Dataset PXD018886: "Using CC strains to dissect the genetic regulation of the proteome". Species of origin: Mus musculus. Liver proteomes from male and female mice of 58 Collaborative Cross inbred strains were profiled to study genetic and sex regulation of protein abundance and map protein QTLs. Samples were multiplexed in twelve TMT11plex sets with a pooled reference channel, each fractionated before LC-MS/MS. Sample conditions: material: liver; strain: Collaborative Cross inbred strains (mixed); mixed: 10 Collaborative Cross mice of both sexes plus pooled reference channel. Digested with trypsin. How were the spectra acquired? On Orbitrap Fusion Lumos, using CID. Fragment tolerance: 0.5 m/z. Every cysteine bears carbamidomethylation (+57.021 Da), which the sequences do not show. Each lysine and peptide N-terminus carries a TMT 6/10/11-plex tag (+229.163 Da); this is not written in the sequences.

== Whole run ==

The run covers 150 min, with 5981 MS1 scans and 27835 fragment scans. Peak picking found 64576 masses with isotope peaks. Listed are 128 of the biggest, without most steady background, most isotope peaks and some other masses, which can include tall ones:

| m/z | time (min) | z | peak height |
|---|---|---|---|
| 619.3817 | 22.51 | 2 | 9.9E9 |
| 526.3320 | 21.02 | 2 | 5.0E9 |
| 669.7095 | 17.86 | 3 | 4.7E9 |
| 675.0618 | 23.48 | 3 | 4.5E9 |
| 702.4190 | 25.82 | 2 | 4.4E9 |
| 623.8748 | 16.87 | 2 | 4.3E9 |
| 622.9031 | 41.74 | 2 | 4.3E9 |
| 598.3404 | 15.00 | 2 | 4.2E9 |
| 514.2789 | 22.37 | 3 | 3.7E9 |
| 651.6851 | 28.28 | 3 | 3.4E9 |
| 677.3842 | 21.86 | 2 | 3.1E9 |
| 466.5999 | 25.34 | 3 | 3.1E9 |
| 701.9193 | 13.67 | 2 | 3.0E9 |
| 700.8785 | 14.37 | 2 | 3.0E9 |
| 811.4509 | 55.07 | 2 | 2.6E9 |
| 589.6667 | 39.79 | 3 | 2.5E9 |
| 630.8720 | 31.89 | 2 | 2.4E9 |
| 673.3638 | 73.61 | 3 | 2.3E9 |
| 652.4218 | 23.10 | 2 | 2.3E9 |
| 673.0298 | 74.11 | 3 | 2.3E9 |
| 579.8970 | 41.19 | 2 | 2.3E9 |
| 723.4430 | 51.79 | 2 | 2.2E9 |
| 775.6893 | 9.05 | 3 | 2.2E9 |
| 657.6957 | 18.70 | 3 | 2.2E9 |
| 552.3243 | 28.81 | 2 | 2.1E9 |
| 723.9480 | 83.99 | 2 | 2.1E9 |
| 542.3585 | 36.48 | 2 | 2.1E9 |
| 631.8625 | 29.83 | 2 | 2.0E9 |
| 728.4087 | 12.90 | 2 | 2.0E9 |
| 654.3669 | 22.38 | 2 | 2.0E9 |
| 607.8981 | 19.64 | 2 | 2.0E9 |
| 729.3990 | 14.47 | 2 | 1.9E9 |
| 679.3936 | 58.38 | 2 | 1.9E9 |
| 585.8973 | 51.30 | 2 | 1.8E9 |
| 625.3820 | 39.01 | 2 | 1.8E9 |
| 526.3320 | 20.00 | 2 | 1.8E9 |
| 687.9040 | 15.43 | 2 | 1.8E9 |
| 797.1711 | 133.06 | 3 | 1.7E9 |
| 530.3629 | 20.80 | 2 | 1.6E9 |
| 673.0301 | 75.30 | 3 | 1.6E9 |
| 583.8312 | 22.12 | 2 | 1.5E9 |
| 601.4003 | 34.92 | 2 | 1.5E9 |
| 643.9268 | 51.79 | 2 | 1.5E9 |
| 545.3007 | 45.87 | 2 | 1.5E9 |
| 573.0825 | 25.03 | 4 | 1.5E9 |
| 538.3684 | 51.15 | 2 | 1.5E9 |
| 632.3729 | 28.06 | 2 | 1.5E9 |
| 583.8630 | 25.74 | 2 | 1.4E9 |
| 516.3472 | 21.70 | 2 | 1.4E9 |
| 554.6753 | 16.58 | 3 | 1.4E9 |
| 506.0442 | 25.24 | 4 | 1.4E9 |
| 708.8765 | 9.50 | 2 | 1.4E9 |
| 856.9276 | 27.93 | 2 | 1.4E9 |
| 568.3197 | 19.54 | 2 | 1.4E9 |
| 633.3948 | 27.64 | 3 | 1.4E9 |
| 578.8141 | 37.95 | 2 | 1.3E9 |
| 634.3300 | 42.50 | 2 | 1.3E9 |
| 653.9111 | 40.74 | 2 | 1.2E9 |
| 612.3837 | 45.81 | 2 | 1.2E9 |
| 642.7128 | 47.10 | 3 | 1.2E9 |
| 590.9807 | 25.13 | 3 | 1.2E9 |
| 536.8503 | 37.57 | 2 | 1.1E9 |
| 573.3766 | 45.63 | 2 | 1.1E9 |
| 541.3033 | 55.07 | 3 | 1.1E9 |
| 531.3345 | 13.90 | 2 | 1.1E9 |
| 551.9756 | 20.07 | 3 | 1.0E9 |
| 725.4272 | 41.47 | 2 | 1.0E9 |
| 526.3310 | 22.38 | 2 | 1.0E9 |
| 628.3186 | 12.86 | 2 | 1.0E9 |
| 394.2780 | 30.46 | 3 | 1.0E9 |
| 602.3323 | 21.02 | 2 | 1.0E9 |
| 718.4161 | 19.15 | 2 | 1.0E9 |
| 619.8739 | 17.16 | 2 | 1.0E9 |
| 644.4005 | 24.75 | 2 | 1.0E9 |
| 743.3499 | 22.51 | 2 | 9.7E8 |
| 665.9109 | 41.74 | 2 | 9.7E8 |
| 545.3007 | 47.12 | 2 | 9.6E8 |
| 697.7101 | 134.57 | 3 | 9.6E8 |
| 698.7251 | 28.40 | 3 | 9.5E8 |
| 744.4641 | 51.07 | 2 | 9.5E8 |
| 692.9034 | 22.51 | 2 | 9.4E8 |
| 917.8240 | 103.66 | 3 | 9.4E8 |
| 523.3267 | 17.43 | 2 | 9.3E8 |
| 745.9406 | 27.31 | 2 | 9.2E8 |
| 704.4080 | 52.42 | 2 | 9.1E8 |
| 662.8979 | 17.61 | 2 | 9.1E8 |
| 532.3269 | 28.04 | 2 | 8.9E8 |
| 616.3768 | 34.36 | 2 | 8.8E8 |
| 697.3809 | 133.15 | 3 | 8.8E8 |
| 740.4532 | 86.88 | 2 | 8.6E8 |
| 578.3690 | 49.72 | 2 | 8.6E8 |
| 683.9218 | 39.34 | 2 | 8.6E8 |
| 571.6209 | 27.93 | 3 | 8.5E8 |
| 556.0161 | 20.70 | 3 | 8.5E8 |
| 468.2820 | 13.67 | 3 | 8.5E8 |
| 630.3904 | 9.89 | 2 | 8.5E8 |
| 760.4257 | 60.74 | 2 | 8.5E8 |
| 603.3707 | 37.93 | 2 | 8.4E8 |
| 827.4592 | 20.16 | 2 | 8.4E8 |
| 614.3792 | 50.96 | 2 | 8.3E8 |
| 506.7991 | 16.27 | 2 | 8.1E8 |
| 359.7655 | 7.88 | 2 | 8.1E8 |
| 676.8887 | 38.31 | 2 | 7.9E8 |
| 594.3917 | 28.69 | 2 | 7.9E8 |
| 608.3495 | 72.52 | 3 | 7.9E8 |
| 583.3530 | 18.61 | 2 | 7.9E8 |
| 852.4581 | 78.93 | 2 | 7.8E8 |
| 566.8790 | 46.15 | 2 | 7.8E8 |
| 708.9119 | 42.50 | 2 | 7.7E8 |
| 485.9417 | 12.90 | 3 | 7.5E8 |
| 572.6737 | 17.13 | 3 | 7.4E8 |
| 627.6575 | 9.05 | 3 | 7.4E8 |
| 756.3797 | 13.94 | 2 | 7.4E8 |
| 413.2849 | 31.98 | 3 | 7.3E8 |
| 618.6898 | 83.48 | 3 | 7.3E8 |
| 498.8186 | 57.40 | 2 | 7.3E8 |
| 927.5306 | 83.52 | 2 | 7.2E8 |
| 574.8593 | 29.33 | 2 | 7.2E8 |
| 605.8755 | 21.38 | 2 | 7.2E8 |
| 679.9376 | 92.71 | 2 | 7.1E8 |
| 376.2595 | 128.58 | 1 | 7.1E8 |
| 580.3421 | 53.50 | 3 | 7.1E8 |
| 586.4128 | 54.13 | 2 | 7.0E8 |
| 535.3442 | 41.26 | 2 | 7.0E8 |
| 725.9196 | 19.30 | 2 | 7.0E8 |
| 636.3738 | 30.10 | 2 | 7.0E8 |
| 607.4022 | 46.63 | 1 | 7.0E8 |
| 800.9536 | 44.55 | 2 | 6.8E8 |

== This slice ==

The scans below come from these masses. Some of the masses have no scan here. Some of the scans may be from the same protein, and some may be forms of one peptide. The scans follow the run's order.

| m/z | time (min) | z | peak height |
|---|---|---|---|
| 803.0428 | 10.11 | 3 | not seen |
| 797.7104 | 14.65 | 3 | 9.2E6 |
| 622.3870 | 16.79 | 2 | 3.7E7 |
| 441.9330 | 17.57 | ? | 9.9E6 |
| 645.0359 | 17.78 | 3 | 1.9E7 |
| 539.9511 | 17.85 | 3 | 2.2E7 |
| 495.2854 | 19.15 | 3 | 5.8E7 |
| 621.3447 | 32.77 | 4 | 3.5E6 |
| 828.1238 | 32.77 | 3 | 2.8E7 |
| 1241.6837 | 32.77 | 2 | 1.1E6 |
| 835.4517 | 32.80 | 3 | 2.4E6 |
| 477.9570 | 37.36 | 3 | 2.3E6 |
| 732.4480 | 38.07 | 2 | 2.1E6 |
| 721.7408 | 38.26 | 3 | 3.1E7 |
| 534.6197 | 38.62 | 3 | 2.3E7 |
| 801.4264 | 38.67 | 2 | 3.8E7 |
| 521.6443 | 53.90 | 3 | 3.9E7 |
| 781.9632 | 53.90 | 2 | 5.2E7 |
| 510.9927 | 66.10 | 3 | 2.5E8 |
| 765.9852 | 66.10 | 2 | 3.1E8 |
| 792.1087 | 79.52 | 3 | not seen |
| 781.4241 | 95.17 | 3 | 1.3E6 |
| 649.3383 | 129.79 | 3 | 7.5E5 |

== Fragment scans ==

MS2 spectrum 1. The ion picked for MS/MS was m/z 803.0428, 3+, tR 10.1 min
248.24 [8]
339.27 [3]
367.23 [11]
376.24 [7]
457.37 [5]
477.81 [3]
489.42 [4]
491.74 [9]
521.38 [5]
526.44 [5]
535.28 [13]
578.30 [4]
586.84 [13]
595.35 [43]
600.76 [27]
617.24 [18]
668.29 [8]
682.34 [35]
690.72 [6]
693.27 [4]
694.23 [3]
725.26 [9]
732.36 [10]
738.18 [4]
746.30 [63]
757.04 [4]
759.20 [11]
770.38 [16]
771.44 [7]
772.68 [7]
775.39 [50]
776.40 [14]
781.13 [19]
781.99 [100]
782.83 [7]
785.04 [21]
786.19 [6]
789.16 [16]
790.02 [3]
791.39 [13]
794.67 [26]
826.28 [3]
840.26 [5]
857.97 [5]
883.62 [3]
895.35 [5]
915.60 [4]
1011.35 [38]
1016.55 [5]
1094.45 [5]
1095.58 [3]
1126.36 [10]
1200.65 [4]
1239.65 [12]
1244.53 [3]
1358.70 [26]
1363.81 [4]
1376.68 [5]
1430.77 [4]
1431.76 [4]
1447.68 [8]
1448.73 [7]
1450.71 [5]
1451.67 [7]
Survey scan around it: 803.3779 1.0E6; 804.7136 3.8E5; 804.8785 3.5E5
Best hit: FTNSESPTSYSHM[Oxidation]DSDK (prob. 0.90)
Assigned peaks: 376.24 y1, 489.42 y6++, 578.30 y3, 693.27 y4, 757.04 y11++, 775.39 b12-H2O++, 791.39 b5-NH3 or y12-H2O++, 840.26 y5, 857.97 b13++, 895.35 b6, 915.60 b14++, 1430.77 b11, 1431.76 b11 isotope

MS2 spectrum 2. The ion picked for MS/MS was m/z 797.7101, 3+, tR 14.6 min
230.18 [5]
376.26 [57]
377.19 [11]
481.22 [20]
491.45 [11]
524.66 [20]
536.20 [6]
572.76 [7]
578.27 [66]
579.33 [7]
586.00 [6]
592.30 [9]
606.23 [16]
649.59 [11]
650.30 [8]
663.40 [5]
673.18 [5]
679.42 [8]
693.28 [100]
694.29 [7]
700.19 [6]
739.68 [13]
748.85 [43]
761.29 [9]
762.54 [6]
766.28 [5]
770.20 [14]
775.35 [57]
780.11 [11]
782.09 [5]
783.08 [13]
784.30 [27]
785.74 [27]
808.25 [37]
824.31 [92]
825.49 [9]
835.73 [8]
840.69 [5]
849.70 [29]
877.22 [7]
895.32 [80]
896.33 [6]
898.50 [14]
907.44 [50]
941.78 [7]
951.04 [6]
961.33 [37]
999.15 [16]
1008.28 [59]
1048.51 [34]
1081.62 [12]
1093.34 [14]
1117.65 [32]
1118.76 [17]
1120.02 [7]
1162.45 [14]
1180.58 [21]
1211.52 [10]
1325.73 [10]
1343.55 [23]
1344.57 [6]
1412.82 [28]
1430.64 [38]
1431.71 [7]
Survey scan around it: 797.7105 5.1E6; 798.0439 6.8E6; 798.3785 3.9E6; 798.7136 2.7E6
Relative to scan 1, the neutral mass is about 16.00 Da lighter. Recurring here: scan 1's b6, b11, y1, y3 and y4. Shifted by that mass, divided by the ion's charge: scan 1's b13++ to 849.70, b14++ to 907.44, y5 to 824.31, y6++ to 481.22, y11++ to 748.85.
Best hit: FTNSESPTSYSHMDSDK (prob. 0.99)
Assigned peaks: 376.26 y1, 481.22 y6++, 491.45 y2, 524.66 y7++, 578.27 y3, 579.33 y3 isotope, 592.30 b3, 606.23 y8++, 649.59 y9++, 663.40 b10-H2O++, 679.42 b4, 693.28 y4, 694.29 y4 isotope, 700.19 y10++, 748.85 y11++, 775.35 b12-H2O++, 784.30 b12++, 808.25 b5, 824.31 y5, 825.49 y5 isotope, 849.70 b13++, 877.22 b6-H2O, 895.32 b6, 896.33 b6 isotope, 898.50 b14-H2O++, 907.44 b14++, 941.78 b15-H2O++, 951.04 b15++, 961.33 y6, 1008.28 b16++ or y16++, 1048.51 y7, 1093.34 b8, 1162.45 b9-H2O, 1180.58 b9, 1211.52 y8, 1343.55 b10, 1344.57 b10 isotope, 1430.64 b11, 1431.71 b11 isotope

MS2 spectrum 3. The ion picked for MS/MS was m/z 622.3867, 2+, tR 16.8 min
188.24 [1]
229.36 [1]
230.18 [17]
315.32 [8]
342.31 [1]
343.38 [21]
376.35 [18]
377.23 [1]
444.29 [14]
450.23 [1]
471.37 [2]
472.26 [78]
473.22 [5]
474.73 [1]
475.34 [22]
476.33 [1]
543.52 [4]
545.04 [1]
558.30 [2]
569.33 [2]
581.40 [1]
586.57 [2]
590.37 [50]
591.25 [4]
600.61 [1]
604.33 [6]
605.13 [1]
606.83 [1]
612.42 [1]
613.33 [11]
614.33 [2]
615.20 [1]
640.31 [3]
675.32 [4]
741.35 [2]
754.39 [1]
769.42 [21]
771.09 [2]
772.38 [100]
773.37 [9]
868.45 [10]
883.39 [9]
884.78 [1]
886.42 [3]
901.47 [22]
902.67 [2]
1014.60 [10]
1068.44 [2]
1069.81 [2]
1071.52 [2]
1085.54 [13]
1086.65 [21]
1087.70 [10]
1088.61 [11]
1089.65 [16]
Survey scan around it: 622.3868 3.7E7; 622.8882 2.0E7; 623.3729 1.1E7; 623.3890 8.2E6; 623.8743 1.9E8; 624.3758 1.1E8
Best hit: LEPAEVK (prob. 0.99)
Assigned peaks: 315.32 a1, 343.38 b1, 376.35 y1, 377.23 y1 isotope, 444.29 a2, 472.26 b2, 473.22 b2 isotope, 475.34 y2, 476.33 y2 isotope, 604.33 y3, 605.13 y3 isotope, 613.33 precursor-H2O++, 640.31 b4, 675.32 y4, 741.35 a5, 769.42 b5, 772.38 y5, 773.37 y5 isotope, 868.45 b6, 883.39 y6-H2O, 901.47 y6, 902.67 y6 isotope

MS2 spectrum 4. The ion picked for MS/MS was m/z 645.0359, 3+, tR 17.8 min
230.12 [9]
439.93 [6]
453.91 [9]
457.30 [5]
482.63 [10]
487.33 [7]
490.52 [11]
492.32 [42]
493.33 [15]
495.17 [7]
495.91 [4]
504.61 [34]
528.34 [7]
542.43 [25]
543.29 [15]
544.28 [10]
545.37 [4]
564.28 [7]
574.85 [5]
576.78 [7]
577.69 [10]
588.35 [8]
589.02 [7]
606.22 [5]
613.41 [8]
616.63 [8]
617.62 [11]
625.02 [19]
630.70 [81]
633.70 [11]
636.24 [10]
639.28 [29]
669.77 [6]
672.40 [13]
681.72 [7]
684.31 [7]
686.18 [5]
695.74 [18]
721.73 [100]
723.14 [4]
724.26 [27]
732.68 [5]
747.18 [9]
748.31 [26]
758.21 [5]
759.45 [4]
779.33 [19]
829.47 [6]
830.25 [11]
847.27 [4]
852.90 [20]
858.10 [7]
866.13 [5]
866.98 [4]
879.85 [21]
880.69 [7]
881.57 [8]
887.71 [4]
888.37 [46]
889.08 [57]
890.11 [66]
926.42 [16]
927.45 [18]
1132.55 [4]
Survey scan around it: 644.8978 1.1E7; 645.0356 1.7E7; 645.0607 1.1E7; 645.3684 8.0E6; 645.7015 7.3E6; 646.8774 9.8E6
Best hit: FDGKTPATLGPNTR (prob. 0.99)
Assigned peaks: 453.91 b4++, 487.33 y4, 492.32 b2, 493.33 b2 isotope, 504.61 b5++, 588.35 b7++, 695.74 b9++, 721.73 y12++, 724.26 b10++, 779.33 y13++, 879.85 b13++, 926.42 y9

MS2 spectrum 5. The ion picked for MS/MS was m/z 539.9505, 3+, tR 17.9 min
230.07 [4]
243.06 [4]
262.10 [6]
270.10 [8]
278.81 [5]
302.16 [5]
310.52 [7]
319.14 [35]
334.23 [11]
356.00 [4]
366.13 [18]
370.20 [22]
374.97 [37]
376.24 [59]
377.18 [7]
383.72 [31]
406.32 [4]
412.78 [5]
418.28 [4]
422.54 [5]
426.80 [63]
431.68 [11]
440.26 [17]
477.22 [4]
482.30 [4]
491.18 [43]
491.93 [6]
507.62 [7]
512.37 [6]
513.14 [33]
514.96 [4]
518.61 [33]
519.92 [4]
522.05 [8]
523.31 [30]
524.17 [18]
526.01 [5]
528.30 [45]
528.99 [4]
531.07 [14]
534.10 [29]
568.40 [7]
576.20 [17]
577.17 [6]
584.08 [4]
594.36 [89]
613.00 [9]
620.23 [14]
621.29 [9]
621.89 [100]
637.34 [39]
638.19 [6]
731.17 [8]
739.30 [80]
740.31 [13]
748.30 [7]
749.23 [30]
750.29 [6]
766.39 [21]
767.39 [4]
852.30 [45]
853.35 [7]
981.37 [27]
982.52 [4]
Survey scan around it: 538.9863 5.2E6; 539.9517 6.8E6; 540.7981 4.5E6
Best hit: MSQYLENM[Oxidation]K (prob. 0.99)
Assigned peaks: 262.10 y2++, 319.14 y3++, 370.20 b4++, 376.24 y1, 377.18 y1 isotope, 383.72 y4++, 426.80 b5++, 431.68 y5-NH3++ or y5-H2O++, 440.26 y5++, 482.30 b6-H2O++, 491.18 b6++, 523.31 y2, 534.10 precursor-H2O+++, 576.20 b3, 577.17 b3 isotope, 613.00 b8-H2O++, 620.23 y8-H2O++ or y3-NH3, 621.89 b8++, 637.34 y3, 638.19 y3 isotope, 739.30 b4, 740.31 b4 isotope, 748.30 y4-H2O, 766.39 y4, 767.39 y4 isotope, 852.30 b5, 853.35 b5 isotope, 981.37 b6, 982.52 b6 isotope

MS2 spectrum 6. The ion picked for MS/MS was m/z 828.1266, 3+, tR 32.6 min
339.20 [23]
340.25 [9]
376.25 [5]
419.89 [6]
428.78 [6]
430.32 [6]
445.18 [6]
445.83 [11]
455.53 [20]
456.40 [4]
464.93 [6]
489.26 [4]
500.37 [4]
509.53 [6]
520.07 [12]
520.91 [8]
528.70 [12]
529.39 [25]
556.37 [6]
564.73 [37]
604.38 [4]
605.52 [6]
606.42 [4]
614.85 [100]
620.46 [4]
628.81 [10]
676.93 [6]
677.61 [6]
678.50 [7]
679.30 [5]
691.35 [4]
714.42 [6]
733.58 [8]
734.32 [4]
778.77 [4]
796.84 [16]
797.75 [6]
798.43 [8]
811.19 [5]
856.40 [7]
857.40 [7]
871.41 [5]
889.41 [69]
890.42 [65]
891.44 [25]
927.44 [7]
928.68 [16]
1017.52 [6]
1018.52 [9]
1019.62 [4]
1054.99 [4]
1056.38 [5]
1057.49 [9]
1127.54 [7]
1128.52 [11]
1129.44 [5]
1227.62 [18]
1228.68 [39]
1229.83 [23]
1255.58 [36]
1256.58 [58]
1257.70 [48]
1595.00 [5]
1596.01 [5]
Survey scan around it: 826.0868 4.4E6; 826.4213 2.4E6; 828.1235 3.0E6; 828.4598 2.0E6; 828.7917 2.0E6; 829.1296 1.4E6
Best hit: VTPNNTAEAQPLQPTSDLK (prob. 0.99)
Assigned peaks: 376.25 y1, 430.32 b2, 445.18 y6++, 489.26 y2, 528.70 b8++, 564.73 b9++, 604.38 y3, 614.85 y9++, 628.81 b10++, 676.93 b11++, 678.50 y10++, 691.35 y4, 733.58 b12++, 856.40 b6, 871.41 y6-H2O, 889.41 y6, 927.44 b7, 1017.52 y7, 1018.52 y17-NH3++ or y17-H2O++, 1056.38 b8, 1127.54 b9, 1227.62 y9, 1255.58 b10

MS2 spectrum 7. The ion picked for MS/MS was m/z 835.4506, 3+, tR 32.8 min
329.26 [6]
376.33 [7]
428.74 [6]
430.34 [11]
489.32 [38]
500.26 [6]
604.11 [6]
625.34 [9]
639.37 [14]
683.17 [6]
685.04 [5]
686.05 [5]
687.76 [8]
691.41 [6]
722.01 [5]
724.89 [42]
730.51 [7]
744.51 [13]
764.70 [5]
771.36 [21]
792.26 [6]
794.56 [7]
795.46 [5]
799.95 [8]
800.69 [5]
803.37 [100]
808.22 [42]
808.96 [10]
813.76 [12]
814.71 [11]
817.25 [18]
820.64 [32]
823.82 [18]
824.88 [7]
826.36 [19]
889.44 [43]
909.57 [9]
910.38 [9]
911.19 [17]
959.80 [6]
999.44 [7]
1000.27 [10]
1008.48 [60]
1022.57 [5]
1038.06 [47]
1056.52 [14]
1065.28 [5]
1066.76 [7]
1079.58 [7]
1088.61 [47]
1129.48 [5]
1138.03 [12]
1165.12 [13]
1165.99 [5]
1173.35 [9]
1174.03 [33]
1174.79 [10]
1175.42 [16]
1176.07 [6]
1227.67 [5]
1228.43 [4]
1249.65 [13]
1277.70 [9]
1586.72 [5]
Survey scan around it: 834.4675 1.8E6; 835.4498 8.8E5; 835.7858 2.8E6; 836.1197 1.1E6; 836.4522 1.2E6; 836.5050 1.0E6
Best hit: unknown

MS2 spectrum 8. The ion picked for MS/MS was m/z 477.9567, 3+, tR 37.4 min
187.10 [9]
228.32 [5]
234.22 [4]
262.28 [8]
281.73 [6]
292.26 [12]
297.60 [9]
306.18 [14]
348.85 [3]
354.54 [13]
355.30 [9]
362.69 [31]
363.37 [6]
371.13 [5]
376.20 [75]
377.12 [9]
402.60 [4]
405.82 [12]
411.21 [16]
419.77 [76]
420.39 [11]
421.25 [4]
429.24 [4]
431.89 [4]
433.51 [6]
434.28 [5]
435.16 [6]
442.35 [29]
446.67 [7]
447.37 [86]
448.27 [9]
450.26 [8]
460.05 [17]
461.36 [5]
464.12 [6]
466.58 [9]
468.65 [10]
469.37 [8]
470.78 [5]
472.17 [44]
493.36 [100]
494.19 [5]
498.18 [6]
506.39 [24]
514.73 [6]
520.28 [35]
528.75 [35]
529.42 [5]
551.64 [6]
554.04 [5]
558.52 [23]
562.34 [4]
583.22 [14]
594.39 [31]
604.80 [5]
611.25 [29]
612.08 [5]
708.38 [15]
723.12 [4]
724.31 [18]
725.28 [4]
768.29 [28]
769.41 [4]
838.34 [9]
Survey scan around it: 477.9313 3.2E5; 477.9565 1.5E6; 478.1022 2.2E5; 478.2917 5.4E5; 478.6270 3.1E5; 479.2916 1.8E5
Best hit: HMILNFAK (prob. 0.99)
Assigned peaks: 306.18 b3++, 354.54 y4++, 362.69 b4++, 376.20 y1, 377.12 y1 isotope, 419.77 b5++, 429.24 y2-H2O, 447.37 y2, 448.27 y2 isotope, 472.17 precursor-H2O+++, 493.36 b6++, 498.18 b2, 528.75 b7++, 583.22 a3, 594.39 y3, 611.25 b3, 612.08 b3 isotope, 708.38 y4, 724.31 b4, 725.28 b4 isotope, 838.34 b5

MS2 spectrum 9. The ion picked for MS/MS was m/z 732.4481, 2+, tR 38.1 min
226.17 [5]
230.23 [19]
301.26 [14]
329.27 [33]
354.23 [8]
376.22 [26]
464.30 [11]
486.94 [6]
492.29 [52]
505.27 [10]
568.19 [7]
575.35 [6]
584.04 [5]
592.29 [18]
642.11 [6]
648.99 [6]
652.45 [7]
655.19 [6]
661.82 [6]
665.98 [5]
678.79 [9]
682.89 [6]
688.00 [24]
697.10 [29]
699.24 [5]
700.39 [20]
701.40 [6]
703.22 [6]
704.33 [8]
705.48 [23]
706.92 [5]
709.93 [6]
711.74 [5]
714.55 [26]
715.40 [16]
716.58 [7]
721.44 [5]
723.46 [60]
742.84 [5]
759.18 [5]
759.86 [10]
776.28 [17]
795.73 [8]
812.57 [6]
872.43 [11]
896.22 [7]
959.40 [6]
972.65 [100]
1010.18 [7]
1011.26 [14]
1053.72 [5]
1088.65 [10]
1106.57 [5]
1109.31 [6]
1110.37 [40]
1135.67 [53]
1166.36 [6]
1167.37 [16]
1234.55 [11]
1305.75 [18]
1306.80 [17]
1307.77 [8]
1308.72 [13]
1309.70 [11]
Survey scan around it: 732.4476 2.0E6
Best hit: VYPVALSEK (prob. 0.99)
Assigned peaks: 301.26 a1, 329.27 b1, 376.22 y1, 464.30 a2, 486.94 y7++, 492.29 b2, 505.27 y2, 575.35 y3-NH3, 592.29 y3, 705.48 y4, 723.46 precursor-H2O++, 776.28 y5, 872.43 b6, 959.40 b7, 972.65 y7, 1088.65 b8, 1135.67 y8

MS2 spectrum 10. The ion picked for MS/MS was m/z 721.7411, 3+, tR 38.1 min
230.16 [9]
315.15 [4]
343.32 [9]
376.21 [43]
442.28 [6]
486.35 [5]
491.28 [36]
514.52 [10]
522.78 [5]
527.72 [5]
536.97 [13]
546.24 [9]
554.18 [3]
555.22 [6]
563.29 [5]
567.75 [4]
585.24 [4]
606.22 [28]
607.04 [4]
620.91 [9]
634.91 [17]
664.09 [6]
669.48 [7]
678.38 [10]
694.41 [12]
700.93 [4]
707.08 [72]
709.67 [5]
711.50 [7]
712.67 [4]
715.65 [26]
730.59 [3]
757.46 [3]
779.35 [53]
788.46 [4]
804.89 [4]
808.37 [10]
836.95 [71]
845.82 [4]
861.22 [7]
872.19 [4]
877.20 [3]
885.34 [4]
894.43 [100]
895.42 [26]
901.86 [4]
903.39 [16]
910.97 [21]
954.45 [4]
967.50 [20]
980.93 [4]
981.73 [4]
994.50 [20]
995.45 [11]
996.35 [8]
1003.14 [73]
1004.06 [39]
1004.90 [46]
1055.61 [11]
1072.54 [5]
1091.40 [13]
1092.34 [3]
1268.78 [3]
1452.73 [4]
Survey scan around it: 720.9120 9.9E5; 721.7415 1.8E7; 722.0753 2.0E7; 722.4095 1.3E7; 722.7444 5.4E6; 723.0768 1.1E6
Best hit: LVIRPYTPVSSDDDK (prob. 0.99)
Assigned peaks: 315.15 a1, 343.32 b1, 376.21 y1, 442.28 b2, 486.35 b6++, 491.28 y2, 536.97 b7++, 546.24 y8++, 555.22 b3, 585.24 b8++, 606.22 y3, 607.04 y3 isotope, 634.91 b9++, 678.38 b10++ or y10++, 694.41 b4-NH3, 711.50 b4, 712.67 b4 isotope, 715.65 precursor-H2O+++, 779.35 b12++, 804.89 y12++, 808.37 y5, 836.95 b13++, 894.43 b14++, 895.42 y6, 910.97 y14++, 994.50 y7, 995.45 y7 isotope, 1055.61 b7-NH3, 1072.54 b7, 1091.40 y8, 1092.34 y8 isotope, 1268.78 b9, 1452.73 y11

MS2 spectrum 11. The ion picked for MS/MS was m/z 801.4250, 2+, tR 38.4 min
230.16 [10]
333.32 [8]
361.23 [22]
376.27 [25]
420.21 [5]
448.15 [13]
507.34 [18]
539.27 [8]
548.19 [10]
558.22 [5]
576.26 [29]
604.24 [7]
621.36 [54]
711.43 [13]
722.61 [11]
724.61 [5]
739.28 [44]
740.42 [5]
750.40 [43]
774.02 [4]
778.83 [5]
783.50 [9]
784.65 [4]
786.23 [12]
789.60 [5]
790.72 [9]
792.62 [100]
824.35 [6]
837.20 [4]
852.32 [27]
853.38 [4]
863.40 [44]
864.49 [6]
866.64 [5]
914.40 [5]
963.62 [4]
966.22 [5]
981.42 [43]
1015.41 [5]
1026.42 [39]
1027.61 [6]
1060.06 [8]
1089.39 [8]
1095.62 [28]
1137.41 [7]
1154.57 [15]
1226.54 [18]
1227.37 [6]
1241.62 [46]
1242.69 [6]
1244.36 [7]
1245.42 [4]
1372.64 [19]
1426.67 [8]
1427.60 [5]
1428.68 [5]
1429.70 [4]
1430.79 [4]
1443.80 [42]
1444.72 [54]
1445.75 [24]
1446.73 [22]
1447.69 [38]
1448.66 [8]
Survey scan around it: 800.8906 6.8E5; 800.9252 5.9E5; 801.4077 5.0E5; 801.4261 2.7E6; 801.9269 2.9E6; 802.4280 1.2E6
Against scan 5, this peptide measures about 15.99 Da lighter. Shared peaks include that scan's b3, b4, b5, b6 and y1. Moved by the same mass: scan 5's y2 to 507.34, y3 to 621.36, y4 to 750.40.
Best hit: MSQYLENMK (prob. 0.99)
Assigned peaks: 333.32 a1, 361.23 b1, 376.27 y1, 420.21 a2, 448.15 b2, 507.34 y2, 548.19 a3, 558.22 b3-H2O, 576.26 b3, 604.24 y3-NH3, 621.36 y3, 739.28 b4, 740.42 b4 isotope, 750.40 y4, 792.62 precursor-H2O++, 824.35 a5, 852.32 b5, 853.38 b5 isotope, 863.40 y5, 864.49 y5 isotope, 981.42 b6, 1026.42 y6, 1027.61 y6 isotope, 1095.62 b7, 1154.57 y7, 1226.54 b8, 1227.37 b8 isotope, 1241.62 y8, 1242.69 y8 isotope

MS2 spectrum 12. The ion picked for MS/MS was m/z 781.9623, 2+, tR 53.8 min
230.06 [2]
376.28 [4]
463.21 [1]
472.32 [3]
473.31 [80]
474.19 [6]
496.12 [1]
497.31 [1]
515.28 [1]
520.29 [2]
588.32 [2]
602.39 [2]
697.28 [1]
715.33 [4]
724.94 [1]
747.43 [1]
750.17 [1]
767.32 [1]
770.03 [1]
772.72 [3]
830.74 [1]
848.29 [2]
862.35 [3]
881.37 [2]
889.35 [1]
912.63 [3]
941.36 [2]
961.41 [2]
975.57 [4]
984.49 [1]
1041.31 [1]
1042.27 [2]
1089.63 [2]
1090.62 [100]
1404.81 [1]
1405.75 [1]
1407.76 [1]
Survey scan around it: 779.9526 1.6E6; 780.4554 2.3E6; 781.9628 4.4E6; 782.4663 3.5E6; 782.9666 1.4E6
Best hit: PSTSIFLDPK (prob. 0.99)
Assigned peaks: 376.28 y1, 472.32 y6-H2O++, 473.31 y2, 474.19 y2 isotope, 588.32 y3, 602.39 b4, 715.33 b5, 848.29 y5, 862.35 b6, 975.57 b7, 1090.62 b8

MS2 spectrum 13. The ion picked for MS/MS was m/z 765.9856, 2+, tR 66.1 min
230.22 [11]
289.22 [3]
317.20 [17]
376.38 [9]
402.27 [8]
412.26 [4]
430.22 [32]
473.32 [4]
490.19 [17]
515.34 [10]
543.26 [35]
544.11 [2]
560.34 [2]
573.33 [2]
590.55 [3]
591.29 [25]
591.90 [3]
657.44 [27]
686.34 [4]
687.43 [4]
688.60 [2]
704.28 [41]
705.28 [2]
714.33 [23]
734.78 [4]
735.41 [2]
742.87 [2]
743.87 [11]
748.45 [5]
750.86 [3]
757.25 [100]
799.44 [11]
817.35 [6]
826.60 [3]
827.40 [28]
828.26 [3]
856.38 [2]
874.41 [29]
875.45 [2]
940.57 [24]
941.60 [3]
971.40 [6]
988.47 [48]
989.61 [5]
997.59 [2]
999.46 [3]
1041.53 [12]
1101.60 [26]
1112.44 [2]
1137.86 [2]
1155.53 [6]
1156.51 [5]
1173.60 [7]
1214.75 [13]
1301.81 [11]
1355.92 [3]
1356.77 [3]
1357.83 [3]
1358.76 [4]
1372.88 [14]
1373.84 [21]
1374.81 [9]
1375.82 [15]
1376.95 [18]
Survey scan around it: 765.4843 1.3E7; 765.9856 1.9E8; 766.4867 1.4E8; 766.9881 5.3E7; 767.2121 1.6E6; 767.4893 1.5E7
Best hit: SLINGILTNK (prob. 0.99)
Assigned peaks: 289.22 a1, 317.20 b1, 402.27 a2, 412.26 b2-H2O, 430.22 b2, 473.32 y2-NH3, 490.19 y2, 515.34 a3, 543.26 b3, 544.11 b3 isotope, 573.33 y3-H2O, 591.29 y3, 657.44 b4, 687.43 y4-NH3, 704.28 y4, 705.28 y4 isotope, 714.33 b5, 757.25 precursor-H2O++, 799.44 y5-H2O or a6, 817.35 y5, 827.40 b6, 828.26 b6 isotope, 856.38 y6-H2O, 874.41 y6, 875.45 y6 isotope, 940.57 b7, 941.60 b7 isotope, 971.40 y7-NH3, 988.47 y7, 989.61 y7 isotope, 1041.53 b8, 1101.60 y8, 1155.53 b9, 1156.51 b9 isotope, 1214.75 y9

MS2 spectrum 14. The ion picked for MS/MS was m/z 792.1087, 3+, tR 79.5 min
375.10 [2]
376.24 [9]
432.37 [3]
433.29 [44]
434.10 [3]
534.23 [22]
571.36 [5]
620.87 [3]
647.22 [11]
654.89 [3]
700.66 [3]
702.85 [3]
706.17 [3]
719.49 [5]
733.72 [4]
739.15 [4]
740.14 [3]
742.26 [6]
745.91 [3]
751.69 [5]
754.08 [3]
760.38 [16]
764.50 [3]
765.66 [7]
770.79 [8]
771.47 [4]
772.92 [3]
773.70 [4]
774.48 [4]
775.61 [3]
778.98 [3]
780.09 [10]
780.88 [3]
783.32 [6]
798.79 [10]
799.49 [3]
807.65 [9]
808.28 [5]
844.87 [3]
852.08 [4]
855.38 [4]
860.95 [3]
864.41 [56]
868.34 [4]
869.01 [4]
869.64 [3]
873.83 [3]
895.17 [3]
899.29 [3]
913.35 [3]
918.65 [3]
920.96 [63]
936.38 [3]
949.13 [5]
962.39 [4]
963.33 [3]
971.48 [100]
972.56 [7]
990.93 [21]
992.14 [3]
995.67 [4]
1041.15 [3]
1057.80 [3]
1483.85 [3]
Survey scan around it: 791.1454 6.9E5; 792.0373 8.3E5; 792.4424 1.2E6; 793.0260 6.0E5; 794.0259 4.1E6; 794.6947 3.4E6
Best hit: IDLPAENSN[Deamidated]SETIIITGK (prob. 0.55); alternatively IDLPAEN[Deamidated]SNSETIIITGK (prob. 0.40)
Assigned peaks under the best match: 376.24 y1, 433.29 y2, 434.10 y2 isotope, 534.23 y3, 571.36 b3, 647.22 y4, 754.08 y12++, 760.38 y5, 798.79 b13-H2O++, 807.65 b13++, 864.41 b14++, 868.34 b6, 920.96 b15++, 971.48 b16++, 990.93 b17-H2O++

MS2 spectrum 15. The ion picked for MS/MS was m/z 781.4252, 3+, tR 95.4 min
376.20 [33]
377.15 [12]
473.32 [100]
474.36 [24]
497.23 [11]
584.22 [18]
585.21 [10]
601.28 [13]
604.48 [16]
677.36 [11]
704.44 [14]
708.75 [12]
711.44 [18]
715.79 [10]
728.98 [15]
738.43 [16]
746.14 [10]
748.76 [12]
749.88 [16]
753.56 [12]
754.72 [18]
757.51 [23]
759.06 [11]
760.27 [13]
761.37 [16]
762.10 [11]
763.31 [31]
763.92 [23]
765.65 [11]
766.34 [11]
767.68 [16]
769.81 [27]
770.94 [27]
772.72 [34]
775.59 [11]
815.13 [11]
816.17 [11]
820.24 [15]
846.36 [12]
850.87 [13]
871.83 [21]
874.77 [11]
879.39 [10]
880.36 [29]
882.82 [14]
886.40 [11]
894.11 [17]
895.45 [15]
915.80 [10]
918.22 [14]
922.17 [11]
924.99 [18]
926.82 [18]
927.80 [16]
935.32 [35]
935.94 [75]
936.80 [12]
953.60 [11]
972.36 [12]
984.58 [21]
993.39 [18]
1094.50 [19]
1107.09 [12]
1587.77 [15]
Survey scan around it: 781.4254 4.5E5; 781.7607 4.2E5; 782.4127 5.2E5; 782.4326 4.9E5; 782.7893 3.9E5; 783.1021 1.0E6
Best hit: QLYEMVLTYSFHQPK (prob. 0.99)
Assigned peaks: 376.20 y1, 377.15 y1 isotope, 473.32 y2, 474.36 y2 isotope, 584.22 y3-NH3, 601.28 y3, 604.48 b8++, 738.43 y4, 763.31 b4, 775.59 precursor-H2O+++, 871.83 b12++, 935.94 b13++, 972.36 y6, 993.39 b6

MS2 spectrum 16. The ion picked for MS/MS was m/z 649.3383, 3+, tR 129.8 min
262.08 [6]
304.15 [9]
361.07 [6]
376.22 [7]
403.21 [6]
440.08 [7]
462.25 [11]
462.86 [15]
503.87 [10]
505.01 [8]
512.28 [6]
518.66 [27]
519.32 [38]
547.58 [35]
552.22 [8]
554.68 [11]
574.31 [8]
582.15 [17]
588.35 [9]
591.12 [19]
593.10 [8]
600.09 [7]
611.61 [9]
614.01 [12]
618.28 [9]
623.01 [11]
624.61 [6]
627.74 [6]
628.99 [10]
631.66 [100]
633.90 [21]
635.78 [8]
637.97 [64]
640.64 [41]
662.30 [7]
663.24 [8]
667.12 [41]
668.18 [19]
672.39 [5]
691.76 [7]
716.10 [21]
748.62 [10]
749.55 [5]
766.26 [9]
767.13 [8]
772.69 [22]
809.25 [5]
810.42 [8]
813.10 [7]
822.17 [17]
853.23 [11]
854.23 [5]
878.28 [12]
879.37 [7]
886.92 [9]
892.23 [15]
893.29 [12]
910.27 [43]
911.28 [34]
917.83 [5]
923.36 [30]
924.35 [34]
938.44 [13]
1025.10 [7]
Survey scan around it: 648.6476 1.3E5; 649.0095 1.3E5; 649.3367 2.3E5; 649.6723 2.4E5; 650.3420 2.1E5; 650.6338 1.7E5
Best hit: FVWFNIGSVDTFER (prob. 0.99)
Assigned peaks: 304.15 y2, 512.28 y9++, 547.58 b7++, 552.22 y4, 591.12 b8++, 640.64 b9++, 662.30 b3, 667.12 y5, 668.18 y5 isotope, 748.62 b11++, 766.26 y6, 809.25 b4, 822.17 b12++, 853.23 y7, 854.23 y7 isotope, 910.27 y8, 923.36 b5

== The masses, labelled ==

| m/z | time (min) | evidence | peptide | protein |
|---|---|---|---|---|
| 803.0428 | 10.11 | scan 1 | FTNSESPTSYSHM[Oxidation]DSDK | Tor1aip2 |
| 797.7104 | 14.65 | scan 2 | FTNSESPTSYSHMDSDK | Tor1aip2 |
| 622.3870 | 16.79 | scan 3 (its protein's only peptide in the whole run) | LEPAEVK | Mtus1 (rests on one peptide) |
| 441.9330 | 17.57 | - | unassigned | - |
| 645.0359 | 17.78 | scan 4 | FDGKTPATLGPNTR | Ugt2b36 |
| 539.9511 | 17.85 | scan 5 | MSQYLENM[Oxidation]K | Cyb5r3 |
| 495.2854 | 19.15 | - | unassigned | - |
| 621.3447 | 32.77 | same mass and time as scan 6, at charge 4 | VTPNNTAEAQPLQPTSDLK | Tor1aip2 |
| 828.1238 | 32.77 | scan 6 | VTPNNTAEAQPLQPTSDLK | Tor1aip2 |
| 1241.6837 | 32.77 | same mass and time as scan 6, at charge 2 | VTPNNTAEAQPLQPTSDLK | Tor1aip2 |
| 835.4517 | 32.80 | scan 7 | unassigned | - |
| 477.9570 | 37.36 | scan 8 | HMILNFAK | a variant or close relative of Pfkfb2 |
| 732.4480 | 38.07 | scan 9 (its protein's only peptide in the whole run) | VYPVALSEK | Naprt (rests on one peptide) |
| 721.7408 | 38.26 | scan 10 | LVIRPYTPVSSDDDK | Cyb5r3 |
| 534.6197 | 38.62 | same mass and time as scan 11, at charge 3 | MSQYLENMK | Cyb5r3 |
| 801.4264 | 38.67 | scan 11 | MSQYLENMK | Cyb5r3 |
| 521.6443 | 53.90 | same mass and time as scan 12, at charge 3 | PSTSIFLDPK | Ugt2b36 |
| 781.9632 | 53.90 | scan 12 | PSTSIFLDPK | Ugt2b36 |
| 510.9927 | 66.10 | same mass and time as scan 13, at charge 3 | SLINGILTNK | Hsd17b13 |
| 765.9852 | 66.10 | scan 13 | SLINGILTNK | Hsd17b13 |
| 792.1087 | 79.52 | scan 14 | IDLPAENSN[Deamidated]SETIIITGK (site uncertain) | Hdlbp |
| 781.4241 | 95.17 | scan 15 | QLYEMVLTYSFHQPK | Tpp2 |
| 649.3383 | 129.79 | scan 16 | FVWFNIGSVDTFER | Afg3l1 |

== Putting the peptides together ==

- Scans 1, 2 and 6: 2 peptides of Torsin-1A-interacting protein 2 (Tor1aip2, Q8BYU6). These scans cover residues 43-61 and 458-474 of its 502 residues.
- Scans 4 and 12: 2 peptides of UDP-glucuronosyltransferase (Ugt2b36, Q3UEP4). These scans cover residues 58-67 and 340-353 of its 530 residues.
- Scans 5, 10 and 11: 2 peptides of NADH-cytochrome b5 reductase 3 (Cyb5r3, Q9DCN2). These scans cover residues 89-103 and 127-135 of its 301 residues.